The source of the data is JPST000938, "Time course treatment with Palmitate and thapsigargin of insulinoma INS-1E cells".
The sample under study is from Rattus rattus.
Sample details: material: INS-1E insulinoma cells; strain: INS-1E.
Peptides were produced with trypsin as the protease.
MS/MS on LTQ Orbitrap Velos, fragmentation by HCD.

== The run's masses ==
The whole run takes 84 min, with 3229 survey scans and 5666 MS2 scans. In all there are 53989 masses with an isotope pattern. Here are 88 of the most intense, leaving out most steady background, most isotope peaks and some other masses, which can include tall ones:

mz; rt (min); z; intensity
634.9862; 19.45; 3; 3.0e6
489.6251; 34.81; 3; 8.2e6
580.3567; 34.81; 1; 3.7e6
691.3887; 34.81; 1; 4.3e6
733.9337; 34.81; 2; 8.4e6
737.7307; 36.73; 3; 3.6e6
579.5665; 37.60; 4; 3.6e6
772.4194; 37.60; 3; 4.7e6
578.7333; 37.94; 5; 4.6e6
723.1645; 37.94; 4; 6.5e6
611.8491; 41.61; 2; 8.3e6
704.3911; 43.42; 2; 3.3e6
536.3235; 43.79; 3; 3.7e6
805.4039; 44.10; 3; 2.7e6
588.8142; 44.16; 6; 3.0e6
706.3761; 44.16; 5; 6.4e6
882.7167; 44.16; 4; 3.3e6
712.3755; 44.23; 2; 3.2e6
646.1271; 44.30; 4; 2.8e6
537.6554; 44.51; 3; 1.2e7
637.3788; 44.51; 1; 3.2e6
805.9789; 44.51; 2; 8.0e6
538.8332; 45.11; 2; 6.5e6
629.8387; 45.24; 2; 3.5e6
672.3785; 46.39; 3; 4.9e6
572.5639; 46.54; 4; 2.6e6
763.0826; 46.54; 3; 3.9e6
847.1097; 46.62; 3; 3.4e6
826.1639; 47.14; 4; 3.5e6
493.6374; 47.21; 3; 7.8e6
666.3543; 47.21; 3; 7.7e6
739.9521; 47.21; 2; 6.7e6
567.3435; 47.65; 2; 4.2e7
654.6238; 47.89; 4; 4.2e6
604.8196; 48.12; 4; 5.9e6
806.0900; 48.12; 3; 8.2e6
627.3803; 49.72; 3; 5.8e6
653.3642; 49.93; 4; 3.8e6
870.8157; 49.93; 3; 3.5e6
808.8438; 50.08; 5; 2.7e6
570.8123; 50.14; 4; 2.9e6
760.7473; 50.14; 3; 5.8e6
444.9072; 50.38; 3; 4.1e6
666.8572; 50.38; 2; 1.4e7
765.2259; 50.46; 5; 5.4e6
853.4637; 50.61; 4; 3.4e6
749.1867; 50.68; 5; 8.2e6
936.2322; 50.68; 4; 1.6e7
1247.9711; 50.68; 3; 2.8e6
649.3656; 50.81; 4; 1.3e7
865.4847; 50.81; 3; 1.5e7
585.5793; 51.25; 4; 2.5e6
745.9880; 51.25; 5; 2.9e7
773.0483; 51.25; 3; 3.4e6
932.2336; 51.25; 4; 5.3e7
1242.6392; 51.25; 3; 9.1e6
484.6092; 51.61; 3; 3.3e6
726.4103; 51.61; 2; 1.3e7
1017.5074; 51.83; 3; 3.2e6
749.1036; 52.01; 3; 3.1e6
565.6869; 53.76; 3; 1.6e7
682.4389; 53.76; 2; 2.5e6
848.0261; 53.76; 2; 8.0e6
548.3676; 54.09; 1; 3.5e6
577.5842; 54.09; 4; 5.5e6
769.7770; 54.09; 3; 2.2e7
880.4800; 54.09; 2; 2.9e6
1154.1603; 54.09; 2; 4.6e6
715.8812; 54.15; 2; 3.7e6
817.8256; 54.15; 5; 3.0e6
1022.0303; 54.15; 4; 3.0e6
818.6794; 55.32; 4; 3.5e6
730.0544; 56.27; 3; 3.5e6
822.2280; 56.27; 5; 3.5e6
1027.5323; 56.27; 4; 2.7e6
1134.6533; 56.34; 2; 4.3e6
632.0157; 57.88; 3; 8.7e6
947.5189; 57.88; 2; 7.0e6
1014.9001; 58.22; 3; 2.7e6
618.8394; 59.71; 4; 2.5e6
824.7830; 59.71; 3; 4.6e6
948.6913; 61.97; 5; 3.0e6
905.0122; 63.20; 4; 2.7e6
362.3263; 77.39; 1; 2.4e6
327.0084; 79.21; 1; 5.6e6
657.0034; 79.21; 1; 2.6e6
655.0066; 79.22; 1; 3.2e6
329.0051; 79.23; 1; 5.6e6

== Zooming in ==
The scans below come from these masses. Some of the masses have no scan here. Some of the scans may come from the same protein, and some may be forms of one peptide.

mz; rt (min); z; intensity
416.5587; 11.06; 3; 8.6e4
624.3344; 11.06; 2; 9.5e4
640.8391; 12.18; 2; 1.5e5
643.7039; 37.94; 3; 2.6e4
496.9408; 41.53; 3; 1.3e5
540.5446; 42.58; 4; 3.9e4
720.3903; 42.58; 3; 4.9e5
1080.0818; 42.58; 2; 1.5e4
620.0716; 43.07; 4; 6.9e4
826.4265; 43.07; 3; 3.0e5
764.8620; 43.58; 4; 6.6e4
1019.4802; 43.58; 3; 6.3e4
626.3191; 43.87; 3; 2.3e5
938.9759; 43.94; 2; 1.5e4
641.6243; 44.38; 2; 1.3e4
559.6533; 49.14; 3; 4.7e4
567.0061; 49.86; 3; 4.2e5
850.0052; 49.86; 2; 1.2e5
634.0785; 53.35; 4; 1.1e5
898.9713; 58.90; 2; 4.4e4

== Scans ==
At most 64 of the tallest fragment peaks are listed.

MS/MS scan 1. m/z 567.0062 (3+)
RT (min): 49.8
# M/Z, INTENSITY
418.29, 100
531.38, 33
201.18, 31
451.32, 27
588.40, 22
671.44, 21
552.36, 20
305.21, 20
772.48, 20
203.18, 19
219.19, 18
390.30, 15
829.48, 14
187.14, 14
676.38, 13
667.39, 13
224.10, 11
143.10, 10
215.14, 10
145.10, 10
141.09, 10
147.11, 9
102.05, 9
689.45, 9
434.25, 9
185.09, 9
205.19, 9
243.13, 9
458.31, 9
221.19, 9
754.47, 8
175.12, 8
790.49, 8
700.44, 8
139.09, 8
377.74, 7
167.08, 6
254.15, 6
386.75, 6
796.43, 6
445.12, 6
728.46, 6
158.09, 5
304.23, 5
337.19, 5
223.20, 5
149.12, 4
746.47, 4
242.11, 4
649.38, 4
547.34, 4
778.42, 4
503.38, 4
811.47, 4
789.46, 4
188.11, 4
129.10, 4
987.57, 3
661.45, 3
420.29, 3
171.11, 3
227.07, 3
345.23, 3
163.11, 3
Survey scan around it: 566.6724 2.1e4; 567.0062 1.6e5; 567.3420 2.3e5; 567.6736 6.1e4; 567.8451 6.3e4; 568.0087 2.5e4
Likeliest peptide: [iTRAQ8plex]-ILGTTLEDTK[iTRAQ8plex]
Chance of being right: 99%
Other candidates: none close
Source protein: von Willebrand factor A domain-containing protein 5A (Vwa5a, Q75WE7, Rattus norvegicus)
Peak labels: 102.05 imm. E; 171.11 int(LG); 187.14 int(TL-CO); 215.14 int(TL); 243.13 int(LE); 305.21 whole tag; 390.30 a1+; 418.29 b1+; 451.32 y1+; 503.38 a2+; 531.38 b2+; 552.36 y2+; 588.40 b3+; 649.38 y3-H2O+; 661.45 a4+; 667.39 y3+; 671.44 b4-H2O+; 689.45 b4+; 772.48 b5-H2O+; 778.42 y4-H2O+; 790.49 b5+; 796.43 y4+

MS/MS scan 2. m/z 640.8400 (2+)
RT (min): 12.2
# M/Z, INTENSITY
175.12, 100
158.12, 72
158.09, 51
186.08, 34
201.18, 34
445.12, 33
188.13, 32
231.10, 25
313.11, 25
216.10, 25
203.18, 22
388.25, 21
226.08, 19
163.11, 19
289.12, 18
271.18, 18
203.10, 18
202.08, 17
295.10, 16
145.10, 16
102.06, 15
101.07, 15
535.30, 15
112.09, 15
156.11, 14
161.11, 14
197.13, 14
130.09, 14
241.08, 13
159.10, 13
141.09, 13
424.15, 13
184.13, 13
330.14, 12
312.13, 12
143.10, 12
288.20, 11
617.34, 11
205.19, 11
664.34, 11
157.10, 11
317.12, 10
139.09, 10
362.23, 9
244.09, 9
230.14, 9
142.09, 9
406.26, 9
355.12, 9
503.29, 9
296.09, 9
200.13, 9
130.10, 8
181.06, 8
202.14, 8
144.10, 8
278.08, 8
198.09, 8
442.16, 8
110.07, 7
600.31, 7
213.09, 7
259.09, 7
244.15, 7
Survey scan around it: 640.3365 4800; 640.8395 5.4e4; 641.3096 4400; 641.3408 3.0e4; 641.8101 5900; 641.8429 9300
Likeliest peptide: [iTRAQ8plex]-TEENSQLR
Chance of being right: 99%
Other candidates: none close
Source protein: von Willebrand factor A domain-containing protein 5A (Vwa5a, Q75WE7, Rattus norvegicus)
Peak labels: 101.07 imm. Q; 102.06 imm. E; 112.09 imm. R-NH3; 158.09 y1-NH3+; 175.12 y1+; 271.18 y2-NH3+; 288.20 y2+; 312.13 int(NSQ-H2O); 330.14 int(NSQ); 406.26 b1+; 503.29 y4+; 535.30 b2+; 600.31 y5-NH3+; 617.34 y5+; 664.34 b3+

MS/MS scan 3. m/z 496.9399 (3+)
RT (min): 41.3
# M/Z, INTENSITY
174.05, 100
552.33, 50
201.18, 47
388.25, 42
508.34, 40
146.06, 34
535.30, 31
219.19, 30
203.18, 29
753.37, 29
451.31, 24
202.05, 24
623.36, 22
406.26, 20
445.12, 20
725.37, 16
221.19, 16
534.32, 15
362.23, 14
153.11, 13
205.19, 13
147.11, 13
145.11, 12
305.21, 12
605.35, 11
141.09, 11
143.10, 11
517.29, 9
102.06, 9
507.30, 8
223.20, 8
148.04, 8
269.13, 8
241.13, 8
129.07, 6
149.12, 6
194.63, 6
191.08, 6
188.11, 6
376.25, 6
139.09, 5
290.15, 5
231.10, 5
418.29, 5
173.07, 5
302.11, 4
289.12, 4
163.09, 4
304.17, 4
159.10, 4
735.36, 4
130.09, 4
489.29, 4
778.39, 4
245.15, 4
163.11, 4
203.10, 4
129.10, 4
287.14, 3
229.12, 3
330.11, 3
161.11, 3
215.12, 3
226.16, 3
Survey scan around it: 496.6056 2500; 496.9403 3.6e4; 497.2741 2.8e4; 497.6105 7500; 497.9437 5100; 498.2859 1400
Likeliest peptide: no confident match

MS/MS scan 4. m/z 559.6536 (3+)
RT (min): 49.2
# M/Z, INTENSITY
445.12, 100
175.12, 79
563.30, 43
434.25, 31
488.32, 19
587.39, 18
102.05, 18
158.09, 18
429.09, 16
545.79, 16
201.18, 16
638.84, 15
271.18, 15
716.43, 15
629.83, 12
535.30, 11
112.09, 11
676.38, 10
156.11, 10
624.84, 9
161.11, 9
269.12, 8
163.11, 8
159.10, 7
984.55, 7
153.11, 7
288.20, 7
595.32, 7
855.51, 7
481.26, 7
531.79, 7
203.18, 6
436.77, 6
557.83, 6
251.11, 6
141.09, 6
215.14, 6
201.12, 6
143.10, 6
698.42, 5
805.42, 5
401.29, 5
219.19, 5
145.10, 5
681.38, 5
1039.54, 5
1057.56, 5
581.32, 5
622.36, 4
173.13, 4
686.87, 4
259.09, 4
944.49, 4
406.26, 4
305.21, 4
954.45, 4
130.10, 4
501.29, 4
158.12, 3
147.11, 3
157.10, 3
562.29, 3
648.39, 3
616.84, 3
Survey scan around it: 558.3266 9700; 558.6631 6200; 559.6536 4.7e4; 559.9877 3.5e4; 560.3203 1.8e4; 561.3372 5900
Likeliest peptide: [iTRAQ8plex]-EEIEREVSILR
Chance of being right: 99%
Other candidates: none close
Source protein: Death-associated protein kinase 3 (Dapk3, O88764, Rattus norvegicus)
Peak labels: 102.05 imm. E; 112.09 imm. R-NH3; 158.09 y1-NH3+; 173.13 int(SI-CO); 175.12 y1+; 201.12 int(SI); 271.18 y2-NH3+; 288.20 y2+; 305.21 whole tag; 401.29 y3+; 406.26 a1+; 434.25 b1+; 436.77 y7++; 481.26 b5++; 488.32 y4+; 501.29 y8++; 535.30 a2+; 545.79 b6++; 557.83 y9++; 563.30 b2+; 587.39 y5+; 595.32 b7++; 622.36 y10++; 629.83 b8-H2O++; 638.84 b8++; 648.39 a3+; 676.38 b3+; 686.87 b9-NH3++; 698.42 y6-H2O+; 716.43 y6+; 805.42 b4+; 855.51 y7-NH3+; 944.49 b5-NH3+; 984.55 y8-NH3+

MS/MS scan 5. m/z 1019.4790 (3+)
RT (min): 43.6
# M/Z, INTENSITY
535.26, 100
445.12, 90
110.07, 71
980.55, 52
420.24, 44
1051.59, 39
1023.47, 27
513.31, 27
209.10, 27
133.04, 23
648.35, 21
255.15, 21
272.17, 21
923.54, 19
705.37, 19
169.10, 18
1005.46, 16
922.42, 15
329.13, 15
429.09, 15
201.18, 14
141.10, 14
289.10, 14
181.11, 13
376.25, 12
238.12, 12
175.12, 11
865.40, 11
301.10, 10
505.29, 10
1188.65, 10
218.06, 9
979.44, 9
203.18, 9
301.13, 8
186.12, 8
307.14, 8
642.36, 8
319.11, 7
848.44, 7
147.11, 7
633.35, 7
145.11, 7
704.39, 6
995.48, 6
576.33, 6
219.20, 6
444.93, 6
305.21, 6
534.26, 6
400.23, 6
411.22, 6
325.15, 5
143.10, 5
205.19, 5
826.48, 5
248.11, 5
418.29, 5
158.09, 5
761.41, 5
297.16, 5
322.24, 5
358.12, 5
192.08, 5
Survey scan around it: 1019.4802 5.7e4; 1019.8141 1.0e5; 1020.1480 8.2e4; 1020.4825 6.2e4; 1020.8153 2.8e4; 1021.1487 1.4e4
Likeliest peptide: [iTRAQ8plex]-DDIGC[Carbamidomethyl]GTPAC[Carbamidomethyl]SAC[Carbamidomethyl]GAAHAGPALELQPR
Chance of being right: 99%
Other candidates: none close
Source protein: Exosome complex exonuclease RRP44 (Dis3, B2RYL7, Rattus norvegicus)
Peak labels: 110.07 imm. H; 133.04 imm. C(cam); 141.10 int(PA-CO); 158.09 y1-NH3+; 169.10 int(PA); 175.12 y1+; 181.11 int(AH-CO); 209.10 int(AH); 218.06 int(GC[Carbamidomethyl]); 255.15 y2-NH3+; 272.17 y2+; 289.10 int(AC[Carbamidomethyl]G); 297.16 int(AGPA); 301.10 int(C[Carbamidomethyl]GT-H2O); 305.21 whole tag; 319.11 int(C[Carbamidomethyl]GT); 329.13 int(PAC[Carbamidomethyl]); 400.23 y3+; 411.22 int(PALE); 420.24 b1+; 513.31 y4+; 535.26 b2+; 642.36 y5+; 648.35 b3+; 705.37 b4+; 826.48 y7+; 865.40 b5+; 922.42 b6+; 923.54 y8+; 980.55 y9+; 995.48 a7+; 1005.46 b7-H2O+; 1023.47 b7+; 1051.59 y10+; 1188.65 y11+

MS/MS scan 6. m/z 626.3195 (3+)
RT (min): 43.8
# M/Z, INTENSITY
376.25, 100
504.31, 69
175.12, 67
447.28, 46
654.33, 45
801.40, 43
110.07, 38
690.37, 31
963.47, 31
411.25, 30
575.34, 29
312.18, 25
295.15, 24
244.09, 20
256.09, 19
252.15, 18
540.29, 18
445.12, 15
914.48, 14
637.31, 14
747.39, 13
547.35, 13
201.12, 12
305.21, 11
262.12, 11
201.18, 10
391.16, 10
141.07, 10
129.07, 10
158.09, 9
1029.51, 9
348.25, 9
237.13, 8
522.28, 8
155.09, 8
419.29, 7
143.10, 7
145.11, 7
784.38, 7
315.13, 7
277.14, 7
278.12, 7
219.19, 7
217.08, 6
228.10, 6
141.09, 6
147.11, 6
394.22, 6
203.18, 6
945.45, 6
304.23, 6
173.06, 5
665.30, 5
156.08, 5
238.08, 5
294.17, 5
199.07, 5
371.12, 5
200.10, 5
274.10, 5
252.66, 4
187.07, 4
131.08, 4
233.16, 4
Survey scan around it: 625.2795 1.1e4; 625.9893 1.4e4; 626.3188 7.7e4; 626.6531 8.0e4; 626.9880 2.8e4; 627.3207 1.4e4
Likeliest peptide: [iTRAQ8plex]-AAGADGTDLFNEVHR
Chance of being right: 99%
Other candidates: none close
Source protein: Cytochrome b5 reductase 4 (Cyb5r4, Q68EJ0, Rattus norvegicus)
Peak labels: 110.07 imm. H; 129.07 int(AG); 158.09 y1-NH3+; 173.06 int(DG); 175.12 y1+; 187.07 int(AD); 199.07 int(TD-H2O); 200.10 int(AGA); 217.08 int(TD); 237.13 int(VH); 244.09 int(NE); 256.09 int(DGT-H2O); 262.12 int(FN); 274.10 int(DGT); 294.17 y2-H2O+; 295.15 y2-NH3+; 305.21 whole tag; 312.18 y2+; 315.13 int(AGAD); 348.25 a1+; 376.25 b1+; 391.16 int(FNE); 394.22 y3-NH3+; 411.25 y3+; 419.29 a2+; 447.28 b2+; 504.31 b3+; 522.28 y4-H2O+; 540.29 y4+; 547.35 a4+; 575.34 b4+; 637.31 y5-NH3+; 654.33 y5+; 690.37 b5+; 747.39 b6+; 784.38 y6-NH3+; 801.40 y6+; 914.48 y7+; 945.45 b8-H2O+; 963.47 b8+; 1029.51 y8+

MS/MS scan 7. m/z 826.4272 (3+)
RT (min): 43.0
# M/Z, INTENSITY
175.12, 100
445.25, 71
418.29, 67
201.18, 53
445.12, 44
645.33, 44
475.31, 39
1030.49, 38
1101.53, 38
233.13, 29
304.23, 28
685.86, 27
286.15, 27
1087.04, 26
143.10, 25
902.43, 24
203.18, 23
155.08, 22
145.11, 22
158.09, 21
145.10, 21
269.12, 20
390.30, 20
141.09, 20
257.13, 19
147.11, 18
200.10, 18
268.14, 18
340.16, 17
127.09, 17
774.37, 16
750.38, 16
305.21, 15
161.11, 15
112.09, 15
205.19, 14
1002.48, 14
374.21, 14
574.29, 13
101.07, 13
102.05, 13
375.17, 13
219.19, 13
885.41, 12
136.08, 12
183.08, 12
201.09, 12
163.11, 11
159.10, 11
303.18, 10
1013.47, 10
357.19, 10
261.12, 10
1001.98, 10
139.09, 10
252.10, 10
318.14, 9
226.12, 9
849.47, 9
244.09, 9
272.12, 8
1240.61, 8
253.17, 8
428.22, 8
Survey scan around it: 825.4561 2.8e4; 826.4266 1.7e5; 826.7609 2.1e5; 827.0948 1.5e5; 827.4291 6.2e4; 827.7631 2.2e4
Likeliest peptide: [iTRAQ8plex]-LGPYNEELRAQQEAEAAQR
Chance of being right: 99%
Other candidates: none close
Source protein: Tubulin-folding cofactor B (Tbcb, Q1RP74, Rattus norvegicus)
Peak labels: 101.07 imm. Q; 102.05 imm. E; 112.09 imm. R-NH3; 127.09 int(GP-CO); 136.08 imm. Y; 155.08 int(GP); 158.09 y1-NH3+; 175.12 y1+; 183.08 int(EA-H2O); 200.10 int(AQ); 201.09 int(EA); 233.13 int(PY-CO); 244.09 int(NE); 261.12 int(PY); 272.12 int(AEA); 286.15 y2-NH3+; 303.18 y2+; 305.21 whole tag; 318.14 int(GPY); 357.19 y3-NH3+; 374.21 y3+; 375.17 int(PYN); 390.30 a1+; 418.29 b1+; 428.22 y4-NH3+; 445.25 y4+; 475.31 b2+; 574.29 y5+; 645.33 y6+; 685.86 y12++; 750.38 y13++; 774.37 y7+; 849.47 b5+; 885.41 y8-NH3+; 902.43 y8+; 1001.98 y17++; 1002.48 y17++ M+1; 1013.47 y9-NH3+; 1030.49 y9+; 1101.53 y10+

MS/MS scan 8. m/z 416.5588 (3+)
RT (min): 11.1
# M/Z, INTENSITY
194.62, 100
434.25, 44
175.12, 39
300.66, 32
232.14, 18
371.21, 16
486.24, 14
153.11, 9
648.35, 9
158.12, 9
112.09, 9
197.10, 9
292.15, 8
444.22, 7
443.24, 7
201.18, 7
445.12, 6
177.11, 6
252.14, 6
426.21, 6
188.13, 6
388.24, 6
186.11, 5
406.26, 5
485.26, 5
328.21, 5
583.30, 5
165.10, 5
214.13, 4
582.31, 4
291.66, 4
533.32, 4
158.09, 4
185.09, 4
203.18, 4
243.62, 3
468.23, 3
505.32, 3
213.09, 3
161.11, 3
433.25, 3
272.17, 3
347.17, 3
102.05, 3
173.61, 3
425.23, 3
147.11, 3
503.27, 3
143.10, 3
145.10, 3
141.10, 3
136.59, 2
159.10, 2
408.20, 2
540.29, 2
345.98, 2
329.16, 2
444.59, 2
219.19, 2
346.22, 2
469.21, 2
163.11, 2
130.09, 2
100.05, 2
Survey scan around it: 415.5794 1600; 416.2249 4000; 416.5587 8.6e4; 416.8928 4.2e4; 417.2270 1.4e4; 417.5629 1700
Likeliest peptide: [iTRAQ8plex]-EVDPDGRR
Chance of being right: 98%
Other candidates: none close
Source protein: Dynamin-1-like protein (Dnm1l, O35303, Rattus norvegicus)
Peak labels: 102.05 imm. E; 112.09 imm. R-NH3; 158.09 y1-NH3+; 175.12 y1+; 185.09 int(DP-CO); 186.11 y3-NH3++; 194.62 y3++; 213.09 int(DP); 214.13 int(GR); 243.62 y4-NH3++; 252.14 y4++; 291.66 y5-H2O++; 292.15 y5-NH3++; 300.66 y5++; 329.16 int(DGR); 371.21 y3-NH3+; 388.24 y3+; 406.26 a1+; 426.21 int(PDGR); 434.25 b1+; 485.26 y4-H2O+; 486.24 y4-NH3+; 503.27 y4+; 505.32 a2+; 533.32 b2+; 582.31 y5-H2O+; 583.30 y5-NH3+; 648.35 b3+

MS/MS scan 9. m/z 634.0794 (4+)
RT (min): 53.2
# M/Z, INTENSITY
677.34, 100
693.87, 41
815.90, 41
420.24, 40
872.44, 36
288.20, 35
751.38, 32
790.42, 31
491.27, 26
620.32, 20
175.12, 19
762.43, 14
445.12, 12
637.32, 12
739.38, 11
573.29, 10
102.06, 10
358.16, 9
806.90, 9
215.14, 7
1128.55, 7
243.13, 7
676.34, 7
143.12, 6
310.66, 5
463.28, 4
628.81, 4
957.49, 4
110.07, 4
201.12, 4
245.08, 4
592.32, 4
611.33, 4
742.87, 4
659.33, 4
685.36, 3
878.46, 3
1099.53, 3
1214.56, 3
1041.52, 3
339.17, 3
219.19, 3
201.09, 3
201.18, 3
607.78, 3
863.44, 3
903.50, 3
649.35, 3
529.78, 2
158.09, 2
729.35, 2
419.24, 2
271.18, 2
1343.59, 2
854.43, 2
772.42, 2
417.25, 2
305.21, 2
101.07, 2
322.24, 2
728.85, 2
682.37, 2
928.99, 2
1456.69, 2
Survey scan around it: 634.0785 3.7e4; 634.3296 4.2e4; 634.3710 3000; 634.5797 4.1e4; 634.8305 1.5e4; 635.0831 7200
Likeliest peptide: [iTRAQ8plex]-DAEGILEDLQSYRGAGHEIR
Chance of being right: 99%
Other candidates: none close
Source protein: Fam49b protein (Cyrib, B2GUZ9, Rattus norvegicus)
Peak labels: 101.07 imm. Q; 102.06 imm. E; 110.07 imm. H; 158.09 y1-NH3+; 175.12 y1+; 201.09 int(AE); 215.14 int(LE-CO); 243.13 int(LE); 245.08 int(ED); 271.18 y2-NH3+; 288.20 y2+; 305.21 whole tag; 358.16 int(LED); 417.25 y3+; 420.24 b1+; 463.28 a2+; 491.27 b2+; 529.78 y9++; 573.29 y10++; 592.32 a3+; 611.33 y5+; 620.32 b3+; 628.81 y11-NH3++; 637.32 y11++; 649.35 a4+; 659.33 b4-H2O+; 677.34 b4+; 682.37 y6+; 685.36 y12-NH3++; 693.87 y12++; 739.38 y7+; 742.87 y13-NH3++; 751.38 y13++; 762.43 a5+; 772.42 b5-H2O+; 790.42 b5+; 806.90 y14-H2O++; 815.90 y14++; 863.44 y15-H2O++; 872.44 y15++; 878.46 y8-NH3+; 903.50 b6+; 928.99 y16++; 957.49 y17++; 1041.52 y9-NH3+; 1128.55 y10-NH3+

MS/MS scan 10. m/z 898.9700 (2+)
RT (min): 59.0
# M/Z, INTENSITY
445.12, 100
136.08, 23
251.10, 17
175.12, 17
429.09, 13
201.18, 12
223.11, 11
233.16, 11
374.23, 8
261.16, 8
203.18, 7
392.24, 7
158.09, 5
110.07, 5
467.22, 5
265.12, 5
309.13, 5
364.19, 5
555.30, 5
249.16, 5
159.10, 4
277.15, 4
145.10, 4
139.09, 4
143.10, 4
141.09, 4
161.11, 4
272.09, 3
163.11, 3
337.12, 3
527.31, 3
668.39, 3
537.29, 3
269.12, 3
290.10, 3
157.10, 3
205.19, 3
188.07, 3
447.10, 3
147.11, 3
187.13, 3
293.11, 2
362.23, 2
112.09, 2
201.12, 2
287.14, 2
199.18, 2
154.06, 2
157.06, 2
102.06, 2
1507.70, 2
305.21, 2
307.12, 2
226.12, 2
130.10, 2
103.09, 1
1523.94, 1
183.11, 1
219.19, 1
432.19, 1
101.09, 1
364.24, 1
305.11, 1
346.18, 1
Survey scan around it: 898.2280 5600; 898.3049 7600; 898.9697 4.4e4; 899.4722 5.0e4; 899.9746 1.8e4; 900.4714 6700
Likeliest peptide: no reliable match

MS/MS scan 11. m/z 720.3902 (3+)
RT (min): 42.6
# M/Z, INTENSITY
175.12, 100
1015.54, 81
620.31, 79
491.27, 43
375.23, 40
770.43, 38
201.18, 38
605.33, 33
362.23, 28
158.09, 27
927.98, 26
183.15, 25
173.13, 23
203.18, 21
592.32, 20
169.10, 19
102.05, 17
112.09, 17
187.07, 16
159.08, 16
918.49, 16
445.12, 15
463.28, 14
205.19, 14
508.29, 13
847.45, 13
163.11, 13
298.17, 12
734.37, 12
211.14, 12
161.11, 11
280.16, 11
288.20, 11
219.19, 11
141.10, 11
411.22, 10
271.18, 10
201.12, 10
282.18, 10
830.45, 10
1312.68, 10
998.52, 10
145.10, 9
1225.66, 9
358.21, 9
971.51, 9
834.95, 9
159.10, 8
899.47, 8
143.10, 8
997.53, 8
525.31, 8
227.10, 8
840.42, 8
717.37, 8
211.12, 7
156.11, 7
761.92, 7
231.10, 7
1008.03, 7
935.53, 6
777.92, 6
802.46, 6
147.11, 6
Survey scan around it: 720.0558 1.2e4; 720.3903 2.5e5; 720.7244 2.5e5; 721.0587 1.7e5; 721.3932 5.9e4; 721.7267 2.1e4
Likeliest peptide: [iTRAQ8plex]-GEEPLSARPALETESLR
Chance of being right: 99%
Other candidates: none close
Source protein: Selenoprotein S (Ratsg2, A6JBP8, Rattus norvegicus)
Peak labels: 102.05 imm. E; 112.09 imm. R-NH3; 141.10 int(PA-CO); 158.09 y1-NH3+; 159.08 int(SA); 169.10 int(PA); 173.13 int(LS-CO); 175.12 y1+; 183.15 int(PL-CO); 201.12 int(LS); 211.14 int(PL); 227.10 int(EP); 231.10 int(ET); 271.18 y2-NH3+; 282.18 int(PAL); 288.20 y2+; 358.21 y3-NH3+; 362.23 b1+; 375.23 y3+; 411.22 int(PALE); 463.28 a2+; 491.27 b2+; 525.31 int(PLSAR); 592.32 a3+; 605.33 y5+; 620.31 b3+; 717.37 b4+; 734.37 y6+; 761.92 y14-NH3++; 770.43 y14++; 777.92 b12++; 802.46 a5+; 830.45 b5+; 834.95 y15++; 847.45 y7+; 899.47 y16++; 918.49 y8+; 997.53 y9-H2O+; 998.52 y9-NH3+; 1015.54 y9+; 1225.66 y11-NH3+

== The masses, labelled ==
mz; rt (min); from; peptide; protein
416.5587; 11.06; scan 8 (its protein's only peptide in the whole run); [iTRAQ8plex]-EVDPDGRR; Dnm1l (rests on one peptide)
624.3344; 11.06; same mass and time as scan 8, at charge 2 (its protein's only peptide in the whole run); [iTRAQ8plex]-EVDPDGRR; Dnm1l (rests on one peptide)
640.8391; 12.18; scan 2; [iTRAQ8plex]-TEENSQLR; Vwa5a
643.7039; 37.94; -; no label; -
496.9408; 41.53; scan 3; no label; -
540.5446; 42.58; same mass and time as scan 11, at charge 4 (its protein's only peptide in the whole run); [iTRAQ8plex]-GEEPLSARPALETESLR; Ratsg2 (rests on one peptide)
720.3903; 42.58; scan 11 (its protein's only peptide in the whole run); [iTRAQ8plex]-GEEPLSARPALETESLR; Ratsg2 (rests on one peptide)
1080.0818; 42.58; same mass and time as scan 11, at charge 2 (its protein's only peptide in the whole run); [iTRAQ8plex]-GEEPLSARPALETESLR; Ratsg2 (rests on one peptide)
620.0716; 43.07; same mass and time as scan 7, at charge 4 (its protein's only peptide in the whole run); [iTRAQ8plex]-LGPYNEELRAQQEAEAAQR; Tbcb (rests on one peptide)
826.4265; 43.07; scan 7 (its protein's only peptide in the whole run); [iTRAQ8plex]-LGPYNEELRAQQEAEAAQR; Tbcb (rests on one peptide)
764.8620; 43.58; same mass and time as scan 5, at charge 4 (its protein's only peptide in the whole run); [iTRAQ8plex]-DDIGC[Carbamidomethyl]GTPAC[Carbamidomethyl]SAC[Carbamidomethyl]GAAHAGPALELQPR; Dis3 (rests on one peptide)
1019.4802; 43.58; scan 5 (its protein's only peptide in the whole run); [iTRAQ8plex]-DDIGC[Carbamidomethyl]GTPAC[Carbamidomethyl]SAC[Carbamidomethyl]GAAHAGPALELQPR; Dis3 (rests on one peptide)
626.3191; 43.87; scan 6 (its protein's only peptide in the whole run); [iTRAQ8plex]-AAGADGTDLFNEVHR; Cyb5r4 (rests on one peptide)
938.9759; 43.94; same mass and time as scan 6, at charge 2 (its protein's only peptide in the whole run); [iTRAQ8plex]-AAGADGTDLFNEVHR; Cyb5r4 (rests on one peptide)
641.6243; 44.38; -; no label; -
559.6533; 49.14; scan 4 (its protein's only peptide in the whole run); [iTRAQ8plex]-EEIEREVSILR; Dapk3 (rests on one peptide)
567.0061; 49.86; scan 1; [iTRAQ8plex]-ILGTTLEDTK[iTRAQ8plex]; Vwa5a
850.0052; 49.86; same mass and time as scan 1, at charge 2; [iTRAQ8plex]-ILGTTLEDTK[iTRAQ8plex]; Vwa5a
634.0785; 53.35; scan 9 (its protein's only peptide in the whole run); [iTRAQ8plex]-DAEGILEDLQSYRGAGHEIR; Cyrib (rests on one peptide)
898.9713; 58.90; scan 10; no label; -

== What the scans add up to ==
- Scans 1 and 2: 2 peptides of von Willebrand factor A domain-containing protein 5A (Vwa5a, Q75WE7, Rattus norvegicus). These scans cover residues 298-305 and 713-722 of its 822 residues.